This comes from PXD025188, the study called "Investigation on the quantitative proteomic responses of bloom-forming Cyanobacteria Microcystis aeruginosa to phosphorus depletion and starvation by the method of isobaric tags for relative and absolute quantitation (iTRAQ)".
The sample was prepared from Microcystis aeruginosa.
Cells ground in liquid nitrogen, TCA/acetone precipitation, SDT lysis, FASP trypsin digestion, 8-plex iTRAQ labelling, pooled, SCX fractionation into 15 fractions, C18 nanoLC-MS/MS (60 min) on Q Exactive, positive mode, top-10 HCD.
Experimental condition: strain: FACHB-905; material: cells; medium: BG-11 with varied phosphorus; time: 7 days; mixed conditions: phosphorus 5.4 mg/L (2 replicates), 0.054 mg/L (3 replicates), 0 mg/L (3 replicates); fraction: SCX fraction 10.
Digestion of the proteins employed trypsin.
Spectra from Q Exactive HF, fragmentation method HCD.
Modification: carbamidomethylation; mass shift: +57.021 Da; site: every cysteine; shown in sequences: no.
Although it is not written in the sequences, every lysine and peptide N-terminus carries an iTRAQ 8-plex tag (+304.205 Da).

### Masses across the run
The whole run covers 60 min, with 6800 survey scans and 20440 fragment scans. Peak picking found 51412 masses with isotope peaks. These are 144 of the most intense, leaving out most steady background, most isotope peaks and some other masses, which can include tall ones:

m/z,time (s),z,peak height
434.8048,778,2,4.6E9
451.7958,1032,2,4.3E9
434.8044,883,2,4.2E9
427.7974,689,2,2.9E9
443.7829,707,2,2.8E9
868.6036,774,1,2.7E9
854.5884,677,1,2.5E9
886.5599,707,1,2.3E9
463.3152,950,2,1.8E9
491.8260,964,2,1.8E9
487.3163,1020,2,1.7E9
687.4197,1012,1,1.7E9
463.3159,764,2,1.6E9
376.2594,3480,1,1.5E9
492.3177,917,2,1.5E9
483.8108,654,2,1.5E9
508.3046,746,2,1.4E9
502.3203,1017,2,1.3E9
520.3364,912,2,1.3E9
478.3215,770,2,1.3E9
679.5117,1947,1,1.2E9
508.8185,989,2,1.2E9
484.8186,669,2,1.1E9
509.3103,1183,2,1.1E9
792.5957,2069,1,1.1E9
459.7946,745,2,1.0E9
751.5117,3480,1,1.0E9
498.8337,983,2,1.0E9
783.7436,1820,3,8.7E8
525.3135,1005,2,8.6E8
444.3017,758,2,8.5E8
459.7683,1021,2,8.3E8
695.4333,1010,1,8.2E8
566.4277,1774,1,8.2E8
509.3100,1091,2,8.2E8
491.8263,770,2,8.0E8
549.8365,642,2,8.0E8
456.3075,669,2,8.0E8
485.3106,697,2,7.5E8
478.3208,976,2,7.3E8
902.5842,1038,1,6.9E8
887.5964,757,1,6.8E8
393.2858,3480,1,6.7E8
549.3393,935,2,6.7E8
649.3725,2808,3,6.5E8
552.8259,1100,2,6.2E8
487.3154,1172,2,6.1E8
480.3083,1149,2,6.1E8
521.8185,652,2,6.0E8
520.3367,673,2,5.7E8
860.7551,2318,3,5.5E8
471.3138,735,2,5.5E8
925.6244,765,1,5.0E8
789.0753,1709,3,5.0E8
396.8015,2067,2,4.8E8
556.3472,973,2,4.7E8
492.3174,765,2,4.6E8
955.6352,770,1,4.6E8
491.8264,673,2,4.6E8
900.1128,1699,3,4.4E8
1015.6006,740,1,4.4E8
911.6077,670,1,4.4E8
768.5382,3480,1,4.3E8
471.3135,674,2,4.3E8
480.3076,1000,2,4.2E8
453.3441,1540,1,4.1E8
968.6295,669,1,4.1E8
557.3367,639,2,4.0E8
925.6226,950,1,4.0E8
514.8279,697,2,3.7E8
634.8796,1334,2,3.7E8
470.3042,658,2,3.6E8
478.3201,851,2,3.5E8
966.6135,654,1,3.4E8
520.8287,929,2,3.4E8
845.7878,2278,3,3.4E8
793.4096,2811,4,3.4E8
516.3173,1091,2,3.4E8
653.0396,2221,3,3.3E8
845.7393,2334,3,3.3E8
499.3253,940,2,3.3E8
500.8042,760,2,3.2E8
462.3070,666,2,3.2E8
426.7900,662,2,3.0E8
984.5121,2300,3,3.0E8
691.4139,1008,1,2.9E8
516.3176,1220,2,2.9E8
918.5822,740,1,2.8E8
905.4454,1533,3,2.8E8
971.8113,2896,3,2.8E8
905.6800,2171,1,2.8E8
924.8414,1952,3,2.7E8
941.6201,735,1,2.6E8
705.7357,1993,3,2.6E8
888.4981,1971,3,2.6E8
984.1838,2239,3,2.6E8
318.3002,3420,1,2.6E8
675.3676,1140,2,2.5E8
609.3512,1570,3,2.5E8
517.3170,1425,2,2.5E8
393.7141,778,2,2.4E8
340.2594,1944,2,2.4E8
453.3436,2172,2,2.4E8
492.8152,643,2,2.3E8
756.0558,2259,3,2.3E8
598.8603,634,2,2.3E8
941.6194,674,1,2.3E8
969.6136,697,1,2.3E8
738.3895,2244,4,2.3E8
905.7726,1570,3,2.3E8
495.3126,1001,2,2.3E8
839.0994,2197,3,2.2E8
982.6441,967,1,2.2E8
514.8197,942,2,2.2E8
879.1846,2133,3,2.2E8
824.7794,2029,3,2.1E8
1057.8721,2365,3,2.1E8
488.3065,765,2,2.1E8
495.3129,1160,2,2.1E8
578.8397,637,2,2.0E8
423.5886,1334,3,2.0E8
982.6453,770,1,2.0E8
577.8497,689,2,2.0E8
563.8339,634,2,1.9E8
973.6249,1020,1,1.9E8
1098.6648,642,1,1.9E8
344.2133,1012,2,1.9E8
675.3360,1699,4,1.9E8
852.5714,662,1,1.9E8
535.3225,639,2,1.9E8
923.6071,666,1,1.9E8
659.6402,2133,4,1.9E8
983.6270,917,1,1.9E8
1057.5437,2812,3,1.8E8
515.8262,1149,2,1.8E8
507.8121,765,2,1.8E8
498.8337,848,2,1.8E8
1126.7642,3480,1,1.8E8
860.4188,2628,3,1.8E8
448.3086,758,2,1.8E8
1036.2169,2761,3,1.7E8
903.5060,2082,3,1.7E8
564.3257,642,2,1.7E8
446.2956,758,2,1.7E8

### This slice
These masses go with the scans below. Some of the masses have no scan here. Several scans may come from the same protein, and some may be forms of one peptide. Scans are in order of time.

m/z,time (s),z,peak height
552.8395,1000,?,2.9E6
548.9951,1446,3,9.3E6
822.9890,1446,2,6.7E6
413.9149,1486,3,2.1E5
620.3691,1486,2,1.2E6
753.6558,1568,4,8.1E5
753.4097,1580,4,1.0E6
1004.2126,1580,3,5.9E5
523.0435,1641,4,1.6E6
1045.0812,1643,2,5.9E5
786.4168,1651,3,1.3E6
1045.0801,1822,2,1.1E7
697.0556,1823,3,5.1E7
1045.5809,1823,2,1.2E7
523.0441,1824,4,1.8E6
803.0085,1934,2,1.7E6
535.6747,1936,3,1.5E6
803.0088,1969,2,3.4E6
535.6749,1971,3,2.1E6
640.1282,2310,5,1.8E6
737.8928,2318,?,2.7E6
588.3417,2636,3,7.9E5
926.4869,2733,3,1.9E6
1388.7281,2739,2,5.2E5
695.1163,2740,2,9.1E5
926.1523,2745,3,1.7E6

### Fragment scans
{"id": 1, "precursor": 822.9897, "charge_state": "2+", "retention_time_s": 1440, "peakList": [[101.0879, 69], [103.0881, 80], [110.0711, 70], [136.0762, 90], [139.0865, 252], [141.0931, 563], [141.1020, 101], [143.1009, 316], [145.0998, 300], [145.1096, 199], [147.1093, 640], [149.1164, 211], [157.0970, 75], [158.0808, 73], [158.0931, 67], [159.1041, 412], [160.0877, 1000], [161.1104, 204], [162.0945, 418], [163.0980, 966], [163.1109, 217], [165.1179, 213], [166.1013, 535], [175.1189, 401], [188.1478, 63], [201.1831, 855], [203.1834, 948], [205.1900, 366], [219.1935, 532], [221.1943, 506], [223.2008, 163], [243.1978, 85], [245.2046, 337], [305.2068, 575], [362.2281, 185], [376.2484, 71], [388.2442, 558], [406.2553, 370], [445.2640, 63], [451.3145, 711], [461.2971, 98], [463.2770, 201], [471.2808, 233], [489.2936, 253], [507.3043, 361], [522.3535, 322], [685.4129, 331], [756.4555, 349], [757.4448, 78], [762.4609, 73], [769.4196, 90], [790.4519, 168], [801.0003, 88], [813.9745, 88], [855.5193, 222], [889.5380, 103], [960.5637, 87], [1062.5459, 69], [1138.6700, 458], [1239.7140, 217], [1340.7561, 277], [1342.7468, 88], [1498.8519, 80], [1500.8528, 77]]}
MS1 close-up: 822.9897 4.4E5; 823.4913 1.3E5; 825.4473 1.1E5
Assigned peaks:
y1+	451.3145
y2+	522.3535
y3+	685.4129
y4+	756.4555
y5+	855.5193
y8+	1138.6700
y9+	1239.7140
b1+	406.2553
b2+	507.3043
b5+	790.4519
b6+	889.5380
b7+	960.5637
b2-H2O+	489.2936
a5+	762.4609
precursor-H2O++	813.9745
imm(Y)	136.0762
Interpretation: TTPSVVAYAK
Conf.: 0.99
Competing matches: n/a
Source protein: Chaperone protein DnaK (dnaK, B0JTZ6)

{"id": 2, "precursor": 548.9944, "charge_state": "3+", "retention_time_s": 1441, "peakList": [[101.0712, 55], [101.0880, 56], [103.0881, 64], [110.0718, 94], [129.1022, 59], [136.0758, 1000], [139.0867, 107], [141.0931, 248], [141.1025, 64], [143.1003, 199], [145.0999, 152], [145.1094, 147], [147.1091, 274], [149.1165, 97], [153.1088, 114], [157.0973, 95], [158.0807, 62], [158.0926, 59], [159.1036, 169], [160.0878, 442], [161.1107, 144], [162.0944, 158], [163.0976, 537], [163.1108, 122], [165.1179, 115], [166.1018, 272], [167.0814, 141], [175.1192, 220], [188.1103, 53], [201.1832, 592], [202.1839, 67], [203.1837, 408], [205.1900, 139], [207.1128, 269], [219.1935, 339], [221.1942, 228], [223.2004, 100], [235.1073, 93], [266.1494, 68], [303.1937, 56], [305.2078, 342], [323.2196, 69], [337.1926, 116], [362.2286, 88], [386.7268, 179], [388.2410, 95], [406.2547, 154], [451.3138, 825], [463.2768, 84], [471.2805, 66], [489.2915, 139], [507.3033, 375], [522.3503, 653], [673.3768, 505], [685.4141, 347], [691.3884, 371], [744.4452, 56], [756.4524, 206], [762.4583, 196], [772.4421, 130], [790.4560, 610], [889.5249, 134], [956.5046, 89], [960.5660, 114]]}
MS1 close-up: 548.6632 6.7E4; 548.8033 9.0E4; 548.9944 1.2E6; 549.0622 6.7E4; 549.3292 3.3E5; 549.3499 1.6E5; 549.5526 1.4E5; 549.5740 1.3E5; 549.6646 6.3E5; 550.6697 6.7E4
The same neutral mass as scan 1, at another charge and at about the same time. Shared peaks include scan 1's b2+, b5+, b6+, b7+, y1+, y2+, y3+ and y4+.
Assigned peaks:
y1+	451.3138
y2+	522.3503
y3+	685.4141
y4+	756.4524
b1+	406.2547
b2+	507.3033
b4+	691.3884
b5+	790.4560
b6+	889.5249
b7+	960.5660
b2-H2O+	489.2915
b4-H2O+	673.3768
b5-H2O+	772.4421
a5+	762.4583
internal AY-CO	207.1128
internal AY	235.1073
imm(Y)	136.0758
Interpretation: TTPSVVAYAK
Conf.: 0.99
Competing matches: n/a
Source protein: Chaperone protein DnaK (dnaK, B0JTZ6)

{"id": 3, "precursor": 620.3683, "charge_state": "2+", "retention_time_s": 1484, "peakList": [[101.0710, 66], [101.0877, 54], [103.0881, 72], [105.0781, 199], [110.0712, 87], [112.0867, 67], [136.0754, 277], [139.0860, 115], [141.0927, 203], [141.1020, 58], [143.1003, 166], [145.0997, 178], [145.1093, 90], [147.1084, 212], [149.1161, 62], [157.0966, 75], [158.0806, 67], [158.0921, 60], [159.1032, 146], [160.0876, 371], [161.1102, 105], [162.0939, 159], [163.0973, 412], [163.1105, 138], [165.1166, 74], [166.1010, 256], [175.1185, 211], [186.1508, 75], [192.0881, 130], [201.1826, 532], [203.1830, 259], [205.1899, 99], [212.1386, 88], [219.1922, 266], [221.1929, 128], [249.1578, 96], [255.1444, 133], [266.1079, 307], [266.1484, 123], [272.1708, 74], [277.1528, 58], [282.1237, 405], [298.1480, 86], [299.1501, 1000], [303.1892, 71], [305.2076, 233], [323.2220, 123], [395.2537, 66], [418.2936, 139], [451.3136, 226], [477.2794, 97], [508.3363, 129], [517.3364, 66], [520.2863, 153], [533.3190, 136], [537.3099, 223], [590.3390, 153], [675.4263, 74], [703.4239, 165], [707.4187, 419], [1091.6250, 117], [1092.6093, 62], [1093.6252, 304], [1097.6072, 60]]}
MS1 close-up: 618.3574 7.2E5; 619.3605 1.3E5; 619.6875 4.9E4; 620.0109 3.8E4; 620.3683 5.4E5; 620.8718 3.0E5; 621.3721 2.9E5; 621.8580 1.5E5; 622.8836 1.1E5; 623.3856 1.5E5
Assigned peaks:
y1+	175.1185
y2+	272.1708
y5+	537.3099
y7+	707.4187
b1+	418.2936
b2+	533.3190
b3+	590.3390
b4+	703.4239
y1-NH3+	158.0921
y2-NH3+	255.1444
y5-NH3+	520.2863
a4+	675.4263
imm(R-NH3)	112.0867
tag ion	305.2076
Interpretation: LDGIPPAPR
Conf.: 0.99
Competing matches: n/a
Source protein: Chaperone protein DnaK (dnaK, B0JTZ6)

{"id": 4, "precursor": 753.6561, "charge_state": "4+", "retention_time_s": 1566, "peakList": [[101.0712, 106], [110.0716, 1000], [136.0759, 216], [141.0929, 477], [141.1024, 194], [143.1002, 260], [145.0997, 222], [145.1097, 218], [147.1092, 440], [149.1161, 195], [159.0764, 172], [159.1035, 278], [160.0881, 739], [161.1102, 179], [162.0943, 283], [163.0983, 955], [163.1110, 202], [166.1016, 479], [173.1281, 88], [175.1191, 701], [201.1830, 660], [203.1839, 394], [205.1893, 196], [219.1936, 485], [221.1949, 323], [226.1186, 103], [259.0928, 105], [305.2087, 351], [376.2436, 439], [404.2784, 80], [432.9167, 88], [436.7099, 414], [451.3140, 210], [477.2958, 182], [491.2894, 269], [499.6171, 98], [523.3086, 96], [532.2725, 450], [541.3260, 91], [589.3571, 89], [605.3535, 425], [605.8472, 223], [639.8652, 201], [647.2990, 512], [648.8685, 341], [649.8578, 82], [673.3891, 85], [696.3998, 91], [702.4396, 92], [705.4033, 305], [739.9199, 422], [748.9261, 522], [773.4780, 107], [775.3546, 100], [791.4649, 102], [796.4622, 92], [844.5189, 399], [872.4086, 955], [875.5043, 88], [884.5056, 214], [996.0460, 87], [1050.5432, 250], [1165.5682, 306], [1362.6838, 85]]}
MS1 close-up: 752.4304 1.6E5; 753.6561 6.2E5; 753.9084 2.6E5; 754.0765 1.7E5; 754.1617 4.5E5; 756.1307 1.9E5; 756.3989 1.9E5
Assigned peaks:
y1+	175.1191
y4+	532.2725
y5+	647.2990
y6+	775.3546
y7+	872.4086
y7++	436.7099
b5++	541.3260
b6++	605.3535
b7++	648.8685
b8++	705.4033
b9++	748.9261
b12++	884.5056
b7-H2O++	639.8652
b8-H2O++	696.3998
b9-H2O++	739.9199
b10-H2O++	796.4622
b12-H2O++	875.5043
imm(Q)	101.0712
Interpretation: GTGKEQSISITGASTLPQN(deam)EVER
Conf.: 0.98
Competing matches: n/a
Source protein: Chaperone protein DnaK (dnaK, B0JTZ6)

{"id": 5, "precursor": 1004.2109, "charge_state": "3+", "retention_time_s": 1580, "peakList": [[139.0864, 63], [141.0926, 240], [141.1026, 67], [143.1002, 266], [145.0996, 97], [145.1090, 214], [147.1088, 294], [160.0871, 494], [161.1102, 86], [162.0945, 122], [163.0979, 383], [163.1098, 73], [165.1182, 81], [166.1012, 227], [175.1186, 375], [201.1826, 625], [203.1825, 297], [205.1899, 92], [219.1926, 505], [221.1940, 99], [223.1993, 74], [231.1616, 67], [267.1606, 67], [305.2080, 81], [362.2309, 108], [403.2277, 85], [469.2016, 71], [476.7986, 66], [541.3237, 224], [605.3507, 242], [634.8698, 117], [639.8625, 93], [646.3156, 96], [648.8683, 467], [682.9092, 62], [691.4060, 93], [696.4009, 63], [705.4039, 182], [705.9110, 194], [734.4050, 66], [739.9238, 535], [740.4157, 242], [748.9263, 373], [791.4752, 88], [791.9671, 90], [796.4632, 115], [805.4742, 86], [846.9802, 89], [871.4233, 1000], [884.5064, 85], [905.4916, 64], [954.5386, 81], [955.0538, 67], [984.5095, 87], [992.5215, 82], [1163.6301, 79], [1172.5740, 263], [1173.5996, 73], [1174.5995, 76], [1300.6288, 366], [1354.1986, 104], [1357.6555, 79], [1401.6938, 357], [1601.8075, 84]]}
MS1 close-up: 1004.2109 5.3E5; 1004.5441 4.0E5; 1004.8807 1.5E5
Compared with scan 4, this peptide measures about 0.98 Da lighter. Shared peaks include scan 4's b5++, b6++, b7++, b8++, b9++, b12++ and y1+. Shifted by that mass: that scan's y5+ to 646.3156, y7+ to 871.4233.
Assigned peaks:
y1+	175.1186
y3+	403.2277
y5+	646.3156
y7+	871.4233
y8+	984.5095
y10+	1172.5740
y12+	1300.6288
y13+	1401.6938
y15+	1601.8075
b1+	362.2309
b4++	476.7986
b5++	541.3237
b6++	605.3507
b7++	648.8683
b8++	705.4039
b9++	748.9263
b10++	805.4742
b12++	884.5064
b7-H2O++	639.8625
b8-H2O++	696.4009
b9-H2O++	739.9238
b9-NH3++	740.4157
b10-H2O++	796.4632
b11-H2O++	846.9802
b14-H2O++	954.5386
internal PQNE	469.2016
b8++ iso1	705.9110
Interpretation: GTGKEQSISITGASTLPQNEVER
Conf.: 0.99
Competing matches: n/a
Source protein: Chaperone protein DnaK (dnaK, B0JTZ6)

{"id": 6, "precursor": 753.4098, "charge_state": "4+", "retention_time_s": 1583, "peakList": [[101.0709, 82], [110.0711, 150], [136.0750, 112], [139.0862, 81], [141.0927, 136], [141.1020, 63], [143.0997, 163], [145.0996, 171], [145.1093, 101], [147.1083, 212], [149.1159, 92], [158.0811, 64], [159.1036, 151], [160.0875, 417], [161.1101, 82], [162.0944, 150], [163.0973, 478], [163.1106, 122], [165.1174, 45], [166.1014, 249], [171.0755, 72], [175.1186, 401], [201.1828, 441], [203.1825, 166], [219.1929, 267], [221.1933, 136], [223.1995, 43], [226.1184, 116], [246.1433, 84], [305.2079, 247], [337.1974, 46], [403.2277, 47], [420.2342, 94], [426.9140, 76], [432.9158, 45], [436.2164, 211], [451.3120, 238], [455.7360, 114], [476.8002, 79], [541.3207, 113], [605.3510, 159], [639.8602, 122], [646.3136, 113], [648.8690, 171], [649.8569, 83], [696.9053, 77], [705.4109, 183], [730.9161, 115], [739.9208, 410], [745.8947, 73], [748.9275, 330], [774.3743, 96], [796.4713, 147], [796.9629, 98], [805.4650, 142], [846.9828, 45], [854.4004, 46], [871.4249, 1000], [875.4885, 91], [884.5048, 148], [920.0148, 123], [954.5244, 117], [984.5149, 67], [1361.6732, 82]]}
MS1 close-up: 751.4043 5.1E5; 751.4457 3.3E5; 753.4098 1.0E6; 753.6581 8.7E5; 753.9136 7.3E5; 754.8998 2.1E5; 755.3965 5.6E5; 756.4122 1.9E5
The same neutral mass as scan 5, in a different charge state and at about the same time. Recurring here: that scan's b9++, b10++, b12++, y1+, y3+, y5+, y7+ and y8+.
Assigned peaks:
y1+	175.1186
y3+	403.2277
y5+	646.3136
y6+	774.3743
y7+	871.4249
y7++	436.2164
y8+	984.5149
b4++	476.8002
b5++	541.3207
b6++	605.3510
b7++	648.8690
b8++	705.4109
b9++	748.9275
b10++	805.4650
b12++	884.5048
b13++	920.0148
y7-NH3+	854.4004
b7-H2O++	639.8602
b8-NH3++	696.9053
b9-H2O++	739.9208
b10-H2O++	796.4713
b10-NH3++	796.9629
b11-H2O++	846.9828
b12-H2O++	875.4885
b14-H2O++	954.5244
internal PQ	226.1184
imm(Q)	101.0709
Interpretation: GTGKEQSISITGASTLPQNEVER
Conf.: 0.99
Competing matches: n/a
Source protein: Chaperone protein DnaK (dnaK, B0JTZ6)

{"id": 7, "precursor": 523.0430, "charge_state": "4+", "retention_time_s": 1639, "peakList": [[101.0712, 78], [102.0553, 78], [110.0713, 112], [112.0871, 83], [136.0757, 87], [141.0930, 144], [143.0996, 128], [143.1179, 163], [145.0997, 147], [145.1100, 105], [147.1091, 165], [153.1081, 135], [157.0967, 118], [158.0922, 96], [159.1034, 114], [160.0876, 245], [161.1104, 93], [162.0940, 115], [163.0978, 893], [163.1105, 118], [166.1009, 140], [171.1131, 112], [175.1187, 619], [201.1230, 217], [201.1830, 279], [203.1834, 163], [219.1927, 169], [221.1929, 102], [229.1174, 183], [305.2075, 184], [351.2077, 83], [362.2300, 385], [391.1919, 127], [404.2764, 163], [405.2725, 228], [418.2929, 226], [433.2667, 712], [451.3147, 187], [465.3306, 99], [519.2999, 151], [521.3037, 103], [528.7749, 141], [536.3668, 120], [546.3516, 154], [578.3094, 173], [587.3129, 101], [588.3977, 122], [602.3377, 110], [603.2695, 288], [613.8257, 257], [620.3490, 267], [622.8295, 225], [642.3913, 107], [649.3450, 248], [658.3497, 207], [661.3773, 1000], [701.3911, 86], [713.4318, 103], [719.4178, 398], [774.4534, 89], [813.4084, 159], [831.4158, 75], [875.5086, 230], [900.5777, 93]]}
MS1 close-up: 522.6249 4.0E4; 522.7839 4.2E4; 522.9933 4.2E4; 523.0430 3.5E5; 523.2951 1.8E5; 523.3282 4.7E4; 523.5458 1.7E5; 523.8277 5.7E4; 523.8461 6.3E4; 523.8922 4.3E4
Assigned peaks:
y1+	175.1187
y3+	391.1919
y7+	831.4158
y10++	587.3129
y11++	622.8295
y12++	658.3497
b1+	362.2300
b2+	433.2667
b3+	546.3516
b4+	661.3773
b5+	774.4534
y1-NH3+	158.0922
y5-H2O+	603.2695
y7-H2O+	813.4084
y9-H2O++	528.7749
y10-H2O++	578.3094
y11-H2O++	613.8257
y12-H2O++	649.3450
a2+	405.2725
internal AV-CO	143.1179
internal AV	171.1131
internal ID-CO	201.1230
internal ID	229.1174
imm(E)	102.0553
imm(R-NH3)	112.0871
Interpretation: GAIDIAAVSRPLTESER
Conf.: 0.99
Competing matches: n/a
Source protein: Phosphate-binding protein PstS homolog (MAE_32380, B0JLN6)

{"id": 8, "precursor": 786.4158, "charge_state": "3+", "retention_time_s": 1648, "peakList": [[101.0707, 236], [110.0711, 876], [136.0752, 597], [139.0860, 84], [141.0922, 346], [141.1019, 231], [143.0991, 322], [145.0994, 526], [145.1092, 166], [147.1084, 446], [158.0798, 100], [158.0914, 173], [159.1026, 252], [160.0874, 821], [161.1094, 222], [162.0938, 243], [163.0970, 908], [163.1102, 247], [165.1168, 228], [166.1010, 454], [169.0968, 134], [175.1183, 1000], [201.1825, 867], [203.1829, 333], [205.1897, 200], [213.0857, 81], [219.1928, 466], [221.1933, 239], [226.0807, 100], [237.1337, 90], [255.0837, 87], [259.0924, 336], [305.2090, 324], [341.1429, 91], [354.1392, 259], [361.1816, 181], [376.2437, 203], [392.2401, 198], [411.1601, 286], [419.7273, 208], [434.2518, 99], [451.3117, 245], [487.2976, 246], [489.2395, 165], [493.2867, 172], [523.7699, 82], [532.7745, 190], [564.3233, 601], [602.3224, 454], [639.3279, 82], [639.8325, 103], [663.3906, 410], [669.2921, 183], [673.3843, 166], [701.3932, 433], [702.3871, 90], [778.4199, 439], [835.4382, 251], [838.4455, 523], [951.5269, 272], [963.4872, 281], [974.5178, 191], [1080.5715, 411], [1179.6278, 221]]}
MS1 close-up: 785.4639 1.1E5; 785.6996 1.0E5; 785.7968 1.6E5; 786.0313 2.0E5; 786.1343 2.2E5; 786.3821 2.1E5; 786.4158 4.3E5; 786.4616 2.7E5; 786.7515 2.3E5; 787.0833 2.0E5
Assigned peaks:
y1+	175.1183
y3+	361.1816
y4+	489.2395
y5+	602.3224
y6+	701.3932
y7+	838.4455
y7++	419.7273
y8+	951.5269
y9+	1080.5715
y10+	1179.6278
b1+	392.2401
b2+	493.2867
b3+	564.3233
b4+	663.3906
b5+	778.4199
b6+	835.4382
b7+	963.4872
y1-NH3+	158.0914
imm(Q)	101.0707
imm(H)	110.0711
tag ion	305.2090
Interpretation: STAVDGQTNVEIHVLQGER
Conf.: 0.99
Competing matches: n/a
Source protein: Chaperone protein DnaK (dnaK, B0JTZ6)

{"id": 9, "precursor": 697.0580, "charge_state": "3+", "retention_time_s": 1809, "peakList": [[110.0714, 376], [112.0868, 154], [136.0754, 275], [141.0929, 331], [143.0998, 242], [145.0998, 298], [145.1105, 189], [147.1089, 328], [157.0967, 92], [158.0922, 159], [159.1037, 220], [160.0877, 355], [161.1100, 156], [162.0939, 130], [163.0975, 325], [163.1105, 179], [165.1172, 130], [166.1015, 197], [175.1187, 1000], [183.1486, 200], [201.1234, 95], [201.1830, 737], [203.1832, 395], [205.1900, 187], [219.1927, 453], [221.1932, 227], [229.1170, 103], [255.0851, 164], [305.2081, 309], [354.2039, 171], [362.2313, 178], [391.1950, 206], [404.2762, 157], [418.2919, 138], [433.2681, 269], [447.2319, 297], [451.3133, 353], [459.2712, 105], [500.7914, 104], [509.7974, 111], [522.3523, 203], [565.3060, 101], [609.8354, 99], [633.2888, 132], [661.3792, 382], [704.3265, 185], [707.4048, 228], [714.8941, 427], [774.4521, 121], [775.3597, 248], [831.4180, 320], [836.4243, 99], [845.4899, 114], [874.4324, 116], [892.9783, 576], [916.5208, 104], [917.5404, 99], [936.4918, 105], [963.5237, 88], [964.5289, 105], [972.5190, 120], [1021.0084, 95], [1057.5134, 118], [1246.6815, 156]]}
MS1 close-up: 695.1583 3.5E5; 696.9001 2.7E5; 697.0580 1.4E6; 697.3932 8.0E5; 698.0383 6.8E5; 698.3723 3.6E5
The same neutral mass as scan 7, in a different charge state, but 3 min later. Recurring here: scan 7's b1+, b2+, b4+, b5+, y1+, y3+ and y7+.
Assigned peaks:
y1+	175.1187
y3+	391.1950
y7+	831.4180
y13++	714.8941
b1+	362.2313
b2+	433.2681
b4+	661.3792
b5+	774.4521
b6+	845.4899
y1-NH3+	158.0922
y9-NH3+	1057.5134
imm(R-NH3)	112.0868
Interpretation: GAIDIAAVSRPLTESER
Conf.: 0.99
Competing matches: n/a
Source protein: Phosphate-binding protein PstS homolog (MAE_32380, B0JLN6)

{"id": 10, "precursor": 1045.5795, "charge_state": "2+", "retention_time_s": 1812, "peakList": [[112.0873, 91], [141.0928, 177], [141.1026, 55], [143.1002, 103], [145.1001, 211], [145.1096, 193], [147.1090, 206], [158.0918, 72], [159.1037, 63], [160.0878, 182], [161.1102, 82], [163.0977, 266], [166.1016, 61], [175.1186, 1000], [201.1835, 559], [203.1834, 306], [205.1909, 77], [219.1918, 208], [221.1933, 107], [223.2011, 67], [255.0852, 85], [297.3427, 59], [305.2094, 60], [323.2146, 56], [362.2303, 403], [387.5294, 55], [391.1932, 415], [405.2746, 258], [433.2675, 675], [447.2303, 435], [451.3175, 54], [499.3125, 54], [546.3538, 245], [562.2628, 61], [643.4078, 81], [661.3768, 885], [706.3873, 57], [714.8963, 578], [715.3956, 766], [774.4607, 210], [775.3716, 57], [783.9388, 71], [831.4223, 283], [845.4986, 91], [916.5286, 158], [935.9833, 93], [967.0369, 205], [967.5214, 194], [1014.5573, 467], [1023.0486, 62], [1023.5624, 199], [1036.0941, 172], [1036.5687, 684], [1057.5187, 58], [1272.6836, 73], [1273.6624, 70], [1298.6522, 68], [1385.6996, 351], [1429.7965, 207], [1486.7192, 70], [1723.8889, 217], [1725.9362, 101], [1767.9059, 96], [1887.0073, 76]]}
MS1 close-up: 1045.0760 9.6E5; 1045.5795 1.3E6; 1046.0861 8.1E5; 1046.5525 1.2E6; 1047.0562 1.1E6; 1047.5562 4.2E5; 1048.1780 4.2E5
Assigned peaks:
y1+	175.1186
y3+	391.1932
y7+	831.4223
y13++	714.8963
b1+	362.2303
b2+	433.2675
b3+	546.3538
b4+	661.3768
b5+	774.4607
b6+	845.4986
b7+	916.5286
y1-NH3+	158.0918
y9-NH3+	1057.5187
y12-NH3+	1298.6522
y13-NH3++	706.3873
a2+	405.2746
precursor-H2O++	1036.0941
precursor-NH3++	1036.5687
imm(R-NH3)	112.0873
tag ion	305.2094
y13++ iso1	715.3956
Interpretation: GAIDIAAVSRPLTESER with an M+1 precursor
Conf.: 0.99
Competing matches: n/a
Source protein: Phosphate-binding protein PstS homolog (MAE_32380, B0JLN6)

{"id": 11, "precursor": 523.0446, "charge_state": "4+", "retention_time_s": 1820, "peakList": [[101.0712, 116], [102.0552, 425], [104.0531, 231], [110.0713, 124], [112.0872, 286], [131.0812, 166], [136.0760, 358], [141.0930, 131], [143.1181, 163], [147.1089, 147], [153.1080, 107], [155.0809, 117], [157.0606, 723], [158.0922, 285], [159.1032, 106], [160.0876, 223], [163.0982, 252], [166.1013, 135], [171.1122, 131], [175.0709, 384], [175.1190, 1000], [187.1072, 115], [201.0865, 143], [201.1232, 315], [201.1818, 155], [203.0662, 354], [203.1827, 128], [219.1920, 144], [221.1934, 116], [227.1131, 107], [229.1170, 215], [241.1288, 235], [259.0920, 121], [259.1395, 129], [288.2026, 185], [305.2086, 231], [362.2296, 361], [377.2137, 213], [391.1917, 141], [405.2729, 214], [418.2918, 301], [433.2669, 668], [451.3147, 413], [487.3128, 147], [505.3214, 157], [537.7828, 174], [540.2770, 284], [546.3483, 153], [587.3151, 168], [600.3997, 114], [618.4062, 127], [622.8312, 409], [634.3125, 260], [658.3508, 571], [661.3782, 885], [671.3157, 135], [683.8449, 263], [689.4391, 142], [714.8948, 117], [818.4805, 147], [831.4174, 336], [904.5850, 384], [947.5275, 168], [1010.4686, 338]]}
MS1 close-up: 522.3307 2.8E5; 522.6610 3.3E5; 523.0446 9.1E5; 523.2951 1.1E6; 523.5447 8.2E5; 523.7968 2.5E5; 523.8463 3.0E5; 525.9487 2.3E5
The same neutral mass as scan 9, at another charge and at about the same time. Shared peaks include that scan's b1+, b2+, b4+, y1+, y3+, y7+ and y13++.
Assigned peaks:
y1+	175.1190
y3+	391.1917
y7+	831.4174
y9++	537.7828
y10++	587.3151
y11++	622.8312
y12++	658.3508
y13++	714.8948
b1+	362.2296
b2+	433.2669
b3+	546.3483
b4+	661.3782
y1-NH3+	158.0922
a2+	405.2729
imm(E)	102.0552
imm(R-NH3)	112.0872
Interpretation: GAIDIAAVSRPLTESER
Conf.: 0.99
Competing matches: n/a
Source protein: Phosphate-binding protein PstS homolog (MAE_32380, B0JLN6)

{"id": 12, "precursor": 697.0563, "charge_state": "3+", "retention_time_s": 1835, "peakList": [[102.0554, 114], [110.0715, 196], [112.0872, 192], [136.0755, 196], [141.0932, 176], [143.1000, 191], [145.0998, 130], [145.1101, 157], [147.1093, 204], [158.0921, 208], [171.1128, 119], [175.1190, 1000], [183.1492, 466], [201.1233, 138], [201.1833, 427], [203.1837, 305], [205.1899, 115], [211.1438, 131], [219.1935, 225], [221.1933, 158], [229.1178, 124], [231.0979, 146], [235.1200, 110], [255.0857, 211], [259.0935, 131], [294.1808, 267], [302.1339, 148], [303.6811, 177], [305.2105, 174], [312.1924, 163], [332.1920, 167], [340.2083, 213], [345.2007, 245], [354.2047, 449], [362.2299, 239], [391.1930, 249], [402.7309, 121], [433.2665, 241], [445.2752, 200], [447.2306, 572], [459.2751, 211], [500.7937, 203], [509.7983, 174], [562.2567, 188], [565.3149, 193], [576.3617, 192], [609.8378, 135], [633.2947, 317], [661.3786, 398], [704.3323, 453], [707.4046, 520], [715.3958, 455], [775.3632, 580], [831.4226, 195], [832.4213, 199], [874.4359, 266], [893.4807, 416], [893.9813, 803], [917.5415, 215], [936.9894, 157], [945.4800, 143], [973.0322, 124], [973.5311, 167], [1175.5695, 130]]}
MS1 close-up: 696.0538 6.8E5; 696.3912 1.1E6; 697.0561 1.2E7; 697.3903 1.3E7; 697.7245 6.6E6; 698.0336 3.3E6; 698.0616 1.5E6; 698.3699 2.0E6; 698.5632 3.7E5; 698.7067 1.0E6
Same neutral mass as scan 11, at another charge and at about the same time. The peaks in common include that scan's b1+, b2+, b4+, y1+, y3+ and y7+.
Assigned peaks:
y1+	175.1190
y3+	391.1930
y7+	831.4226
b1+	362.2299
b2+	433.2665
b4+	661.3786
y1-NH3+	158.0921
imm(E)	102.0554
imm(R-NH3)	112.0872
tag ion	305.2105
y7+ iso1	832.4213
Interpretation: GAIDIAAVSRPLTESER
Conf.: 0.90
Competing matches: n/a
Source protein: Phosphate-binding protein PstS homolog (MAE_32380, B0JLN6)

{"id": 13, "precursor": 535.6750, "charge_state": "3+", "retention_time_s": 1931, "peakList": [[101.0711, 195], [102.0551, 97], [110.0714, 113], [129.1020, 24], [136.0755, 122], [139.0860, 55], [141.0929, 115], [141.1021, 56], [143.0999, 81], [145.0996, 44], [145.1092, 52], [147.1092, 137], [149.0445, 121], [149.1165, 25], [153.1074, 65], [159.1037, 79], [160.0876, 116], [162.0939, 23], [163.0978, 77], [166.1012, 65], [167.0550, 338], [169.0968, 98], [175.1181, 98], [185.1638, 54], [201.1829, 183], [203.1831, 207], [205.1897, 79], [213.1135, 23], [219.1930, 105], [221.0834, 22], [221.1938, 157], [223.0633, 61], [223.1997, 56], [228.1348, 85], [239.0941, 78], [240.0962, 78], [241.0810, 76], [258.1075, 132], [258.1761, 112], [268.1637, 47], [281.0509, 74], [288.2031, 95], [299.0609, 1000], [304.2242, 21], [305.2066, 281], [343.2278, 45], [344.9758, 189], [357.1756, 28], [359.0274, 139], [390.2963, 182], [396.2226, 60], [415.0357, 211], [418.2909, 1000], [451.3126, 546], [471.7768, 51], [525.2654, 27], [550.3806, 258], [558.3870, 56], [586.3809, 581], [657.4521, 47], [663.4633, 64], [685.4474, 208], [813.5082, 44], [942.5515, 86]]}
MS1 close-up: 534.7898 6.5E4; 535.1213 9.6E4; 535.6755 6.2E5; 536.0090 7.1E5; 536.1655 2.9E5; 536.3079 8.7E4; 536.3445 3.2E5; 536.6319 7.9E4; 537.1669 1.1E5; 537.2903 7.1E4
Assigned peaks:
y1+	451.3126
y2+	550.3806
y3+	663.4633
b1+	418.2909
b3+	586.3809
b4+	685.4474
b5+	813.5082
b6+	942.5515
a1+	390.2963
a3+	558.3870
a4+	657.4521
internal PAV	268.1637
internal VQE	357.1756
internal PAVQ	396.2226
imm(Q)	101.0711
imm(E)	102.0551
tag ion	305.2066
Interpretation: IPAVQELVK
Conf.: 0.99
Competing matches: n/a
Source protein: Chaperone protein DnaK (dnaK, B0JTZ6)

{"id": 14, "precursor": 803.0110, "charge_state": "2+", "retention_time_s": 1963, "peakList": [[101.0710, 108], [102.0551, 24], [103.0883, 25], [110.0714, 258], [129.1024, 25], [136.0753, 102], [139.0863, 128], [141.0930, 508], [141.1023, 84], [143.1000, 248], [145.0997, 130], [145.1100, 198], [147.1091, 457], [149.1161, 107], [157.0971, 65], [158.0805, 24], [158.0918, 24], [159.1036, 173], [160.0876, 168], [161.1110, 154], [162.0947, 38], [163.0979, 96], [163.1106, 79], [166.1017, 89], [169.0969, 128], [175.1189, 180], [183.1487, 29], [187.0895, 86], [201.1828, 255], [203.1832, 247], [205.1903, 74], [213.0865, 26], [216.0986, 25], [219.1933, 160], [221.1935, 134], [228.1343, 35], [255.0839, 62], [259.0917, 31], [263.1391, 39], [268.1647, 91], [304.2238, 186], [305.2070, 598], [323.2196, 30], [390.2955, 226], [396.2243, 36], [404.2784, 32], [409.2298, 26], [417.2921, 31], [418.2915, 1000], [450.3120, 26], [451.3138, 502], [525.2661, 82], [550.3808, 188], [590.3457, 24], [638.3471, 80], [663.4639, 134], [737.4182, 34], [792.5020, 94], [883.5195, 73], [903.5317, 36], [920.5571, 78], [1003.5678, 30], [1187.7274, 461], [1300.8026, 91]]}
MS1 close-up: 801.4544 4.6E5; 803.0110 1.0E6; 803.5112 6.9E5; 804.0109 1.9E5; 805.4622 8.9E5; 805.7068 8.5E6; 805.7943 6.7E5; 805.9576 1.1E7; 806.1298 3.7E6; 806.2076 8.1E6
The same neutral mass as scan 13, in a different charge state. Shared peaks include scan 13's b1+, y1+, y2+ and y3+.
Assigned peaks:
y1+	451.3138
y2+	550.3808
y3+	663.4639
y4+	792.5020
y5+	920.5571
y8+	1187.7274
b1+	418.2915
y5-NH3+	903.5317
a1+	390.2955
internal PAV	268.1647
internal PAVQEL	638.3471
imm(Q)	101.0710
imm(E)	102.0551
tag ion	305.2070
Interpretation: IPAVQELVK
Conf.: 0.99
Competing matches: n/a
Source protein: Chaperone protein DnaK (dnaK, B0JTZ6)

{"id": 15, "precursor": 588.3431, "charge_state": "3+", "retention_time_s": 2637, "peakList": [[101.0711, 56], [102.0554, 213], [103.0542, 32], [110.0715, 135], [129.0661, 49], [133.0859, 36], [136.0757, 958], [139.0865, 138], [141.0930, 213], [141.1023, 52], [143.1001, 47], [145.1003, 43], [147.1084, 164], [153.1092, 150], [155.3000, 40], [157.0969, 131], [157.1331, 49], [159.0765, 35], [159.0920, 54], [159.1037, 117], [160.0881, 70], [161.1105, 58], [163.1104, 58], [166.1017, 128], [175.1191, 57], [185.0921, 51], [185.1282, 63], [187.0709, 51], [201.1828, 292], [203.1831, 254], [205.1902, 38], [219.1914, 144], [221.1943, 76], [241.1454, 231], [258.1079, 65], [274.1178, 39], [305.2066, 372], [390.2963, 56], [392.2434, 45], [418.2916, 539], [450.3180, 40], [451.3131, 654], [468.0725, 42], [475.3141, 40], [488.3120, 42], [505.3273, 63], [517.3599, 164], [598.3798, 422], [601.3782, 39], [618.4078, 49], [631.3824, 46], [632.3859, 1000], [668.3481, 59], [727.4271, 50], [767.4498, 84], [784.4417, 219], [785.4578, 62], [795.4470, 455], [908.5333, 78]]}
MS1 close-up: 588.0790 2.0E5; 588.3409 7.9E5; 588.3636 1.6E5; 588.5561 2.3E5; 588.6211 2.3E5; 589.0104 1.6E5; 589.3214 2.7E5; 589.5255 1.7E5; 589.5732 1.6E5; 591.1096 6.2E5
Assigned peaks:
y1+	451.3131
y2+	598.3798
y3+	727.4271
y4+	784.4417
b1+	418.2916
b2+	517.3599
b3+	632.3859
b4+	795.4470
b5+	908.5333
a1+	390.2963
a4+	767.4498
internal AG-CO	101.0711
internal AG	129.0661
internal LA-CO	157.1331
internal GE-CO	159.0765
internal LA	185.1282
internal GE	187.0709
internal AGE	258.1079
imm(E)	102.0554
imm(Y)	136.0757
tag ion	305.2066
Interpretation: IVDYLAGEFK
Conf.: 0.99
Competing matches: n/a
Source protein: Chaperone protein DnaK (dnaK, B0JTZ6)

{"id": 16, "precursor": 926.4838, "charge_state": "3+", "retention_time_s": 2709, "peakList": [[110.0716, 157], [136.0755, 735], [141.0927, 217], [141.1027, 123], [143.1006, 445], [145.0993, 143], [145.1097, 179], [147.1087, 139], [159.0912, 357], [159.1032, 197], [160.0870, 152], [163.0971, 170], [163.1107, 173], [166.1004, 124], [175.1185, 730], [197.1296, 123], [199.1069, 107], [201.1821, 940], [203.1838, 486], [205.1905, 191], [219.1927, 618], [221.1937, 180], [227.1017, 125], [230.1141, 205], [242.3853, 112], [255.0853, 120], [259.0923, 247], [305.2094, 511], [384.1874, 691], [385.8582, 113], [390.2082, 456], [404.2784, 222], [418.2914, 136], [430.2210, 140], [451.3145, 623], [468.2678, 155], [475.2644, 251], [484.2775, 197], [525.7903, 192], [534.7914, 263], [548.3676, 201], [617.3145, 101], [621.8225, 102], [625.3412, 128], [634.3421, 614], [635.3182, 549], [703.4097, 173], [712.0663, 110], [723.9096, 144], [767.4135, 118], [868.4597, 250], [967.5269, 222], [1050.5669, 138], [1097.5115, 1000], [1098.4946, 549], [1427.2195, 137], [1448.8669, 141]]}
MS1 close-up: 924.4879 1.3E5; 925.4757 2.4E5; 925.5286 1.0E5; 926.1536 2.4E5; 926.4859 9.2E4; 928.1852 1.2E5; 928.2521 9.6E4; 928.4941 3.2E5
Assigned peaks:
y1+	175.1185
y3+	390.2082
y9+	1097.5115
b1+	468.2678
b4+	767.4135
b5+	868.4597
b6+	967.5269
b7-H2O+	1050.5669
internal TVTQ	430.2210
imm(Y)	136.0755
tag ion	305.2094
Interpretation: YLGETVTQAVITVPAYFNDSQR with an M+1 precursor
Conf.: 0.75
Competing matches: YLGETVTQAVITVPAYFN(deam)DSQR (0.05)
A deamidated peptide is hard to tell from a heavier isotope of the unmodified one.
Source protein: Chaperone protein DnaK (dnaK, B0JTZ6), if the peptide is right

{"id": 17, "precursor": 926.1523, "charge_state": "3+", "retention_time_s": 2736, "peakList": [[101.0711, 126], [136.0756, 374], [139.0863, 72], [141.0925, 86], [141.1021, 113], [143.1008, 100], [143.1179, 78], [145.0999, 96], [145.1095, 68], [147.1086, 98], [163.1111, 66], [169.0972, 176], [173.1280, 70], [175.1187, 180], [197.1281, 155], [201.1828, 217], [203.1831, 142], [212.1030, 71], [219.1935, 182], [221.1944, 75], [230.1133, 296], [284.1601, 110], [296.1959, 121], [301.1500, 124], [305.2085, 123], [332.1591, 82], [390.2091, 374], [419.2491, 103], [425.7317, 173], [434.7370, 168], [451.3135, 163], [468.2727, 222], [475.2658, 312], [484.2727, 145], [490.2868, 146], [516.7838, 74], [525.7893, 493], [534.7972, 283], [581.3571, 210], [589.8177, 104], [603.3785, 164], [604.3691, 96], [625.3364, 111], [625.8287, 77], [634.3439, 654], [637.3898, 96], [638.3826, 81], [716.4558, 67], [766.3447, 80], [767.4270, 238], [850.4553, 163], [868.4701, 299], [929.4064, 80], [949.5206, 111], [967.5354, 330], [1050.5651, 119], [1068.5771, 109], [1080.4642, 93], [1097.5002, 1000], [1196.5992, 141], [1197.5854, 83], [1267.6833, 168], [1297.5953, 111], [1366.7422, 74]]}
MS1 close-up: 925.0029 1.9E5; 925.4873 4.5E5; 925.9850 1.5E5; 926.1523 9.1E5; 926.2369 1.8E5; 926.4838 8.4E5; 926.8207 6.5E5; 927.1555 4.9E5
Assigned peaks:
y1+	175.1187
y3+	390.2091
y6+	766.3447
y7+	929.4064
y9+	1097.5002
y11+	1297.5953
b1+	468.2727
b2+	581.3571
b3+	638.3826
b4+	767.4270
b5+	868.4701
b6+	967.5354
b7+	1068.5771
b9+	1267.6833
b10+	1366.7422
y9-NH3+	1080.4642
b5-H2O+	850.4553
b6-H2O+	949.5206
b7-H2O+	1050.5651
internal PA-CO	141.1021
internal PA	169.0972
internal VP	197.1281
internal TQ-H2O	212.1030
internal TQ	230.1133
internal TQA	301.1500
internal PAY	332.1591
imm(Q)	101.0711
imm(Y)	136.0756
Interpretation: YLGETVTQAVITVPAYFNDSQR
Conf.: 0.99
Competing matches: n/a
Source protein: Chaperone protein DnaK (dnaK, B0JTZ6)

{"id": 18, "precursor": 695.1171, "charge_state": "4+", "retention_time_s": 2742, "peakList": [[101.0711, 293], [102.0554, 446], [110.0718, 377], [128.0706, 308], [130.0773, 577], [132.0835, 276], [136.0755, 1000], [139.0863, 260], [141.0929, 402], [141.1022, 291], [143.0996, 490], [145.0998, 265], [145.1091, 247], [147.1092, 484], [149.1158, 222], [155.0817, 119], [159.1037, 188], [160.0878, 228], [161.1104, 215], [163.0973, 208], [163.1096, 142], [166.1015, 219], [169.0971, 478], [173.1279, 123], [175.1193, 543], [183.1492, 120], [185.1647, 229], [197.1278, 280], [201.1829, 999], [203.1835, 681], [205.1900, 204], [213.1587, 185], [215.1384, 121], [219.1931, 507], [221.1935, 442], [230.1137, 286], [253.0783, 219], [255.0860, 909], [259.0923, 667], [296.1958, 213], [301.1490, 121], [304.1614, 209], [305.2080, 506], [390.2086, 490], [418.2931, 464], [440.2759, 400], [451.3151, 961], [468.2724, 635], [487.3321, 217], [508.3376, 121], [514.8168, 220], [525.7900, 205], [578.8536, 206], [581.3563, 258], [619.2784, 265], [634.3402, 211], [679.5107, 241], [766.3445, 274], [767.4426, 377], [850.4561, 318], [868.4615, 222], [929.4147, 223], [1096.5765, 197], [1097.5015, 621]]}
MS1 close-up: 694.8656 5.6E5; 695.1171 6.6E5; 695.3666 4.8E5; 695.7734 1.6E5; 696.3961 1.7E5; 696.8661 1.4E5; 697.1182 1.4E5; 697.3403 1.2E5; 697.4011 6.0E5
Assigned peaks:
y1+	175.1193
y3+	390.2086
y5+	619.2784
y6+	766.3445
y7+	929.4147
y9+	1097.5015
b1+	468.2724
b2+	581.3563
b5+	868.4615
b5-H2O+	850.4561
a1+	440.2759
internal TQA	301.1490
imm(Q)	101.0711
imm(E)	102.0554
imm(Y)	136.0755
Interpretation: YLGETVTQAVITVPAYFNDSQR with an M+1 precursor
Conf.: 0.90
Competing matches: n/a
Source protein: Chaperone protein DnaK (dnaK, B0JTZ6)

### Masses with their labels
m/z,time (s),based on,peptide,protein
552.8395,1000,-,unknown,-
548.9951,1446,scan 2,TTPSVVAYAK,dnaK
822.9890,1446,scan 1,TTPSVVAYAK,dnaK
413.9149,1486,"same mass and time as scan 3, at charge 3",LDGIPPAPR,dnaK
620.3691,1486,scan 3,LDGIPPAPR,dnaK
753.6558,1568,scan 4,GTGKEQSISITGASTLPQN(deam)EVER,dnaK
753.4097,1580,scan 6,GTGKEQSISITGASTLPQNEVER,dnaK
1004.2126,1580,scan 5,GTGKEQSISITGASTLPQNEVER,dnaK
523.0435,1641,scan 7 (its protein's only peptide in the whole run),GAIDIAAVSRPLTESER,Phosphate-binding protein PstS homolog (B0JLN6) (rests on one peptide)
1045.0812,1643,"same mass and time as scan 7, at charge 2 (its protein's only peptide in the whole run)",GAIDIAAVSRPLTESER,Phosphate-binding protein PstS homolog (B0JLN6) (rests on one peptide)
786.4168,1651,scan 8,STAVDGQTNVEIHVLQGER,dnaK
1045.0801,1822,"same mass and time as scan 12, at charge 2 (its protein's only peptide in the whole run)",GAIDIAAVSRPLTESER,Phosphate-binding protein PstS homolog (B0JLN6) (rests on one peptide)
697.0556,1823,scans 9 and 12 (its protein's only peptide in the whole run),GAIDIAAVSRPLTESER,Phosphate-binding protein PstS homolog (B0JLN6) (rests on one peptide)
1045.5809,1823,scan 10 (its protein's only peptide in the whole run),GAIDIAAVSRPLTESER with an M+1 precursor,Phosphate-binding protein PstS homolog (B0JLN6) (rests on one peptide)
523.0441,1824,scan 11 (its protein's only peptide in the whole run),GAIDIAAVSRPLTESER,Phosphate-binding protein PstS homolog (B0JLN6) (rests on one peptide)
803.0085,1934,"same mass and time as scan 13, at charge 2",IPAVQELVK,dnaK
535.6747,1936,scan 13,IPAVQELVK,dnaK
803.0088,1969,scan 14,IPAVQELVK,dnaK
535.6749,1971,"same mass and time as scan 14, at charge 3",IPAVQELVK,dnaK
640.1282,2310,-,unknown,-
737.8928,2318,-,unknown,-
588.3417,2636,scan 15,IVDYLAGEFK,dnaK
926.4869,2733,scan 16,YLGETVTQAVITVPAYFNDSQR with an M+1 precursor (uncertain),"dnaK, if the peptide is right"
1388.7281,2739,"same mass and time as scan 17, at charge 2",YLGETVTQAVITVPAYFNDSQR,dnaK
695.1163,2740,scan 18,YLGETVTQAVITVPAYFNDSQR with an M+1 precursor,dnaK
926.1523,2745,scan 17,YLGETVTQAVITVPAYFNDSQR,dnaK

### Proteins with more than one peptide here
- Scans 1, 2, 3, 4, 5, 6, 8, 13, 14, 15, 17 and 18: 7 peptides of Chaperone protein DnaK (dnaK, B0JTZ6). These scans cover residues 35-44, 130-151, 231-240, 341-349, 422-440, 454-462 and 487-509 of its 634 residues. Scan 16 may belong here too.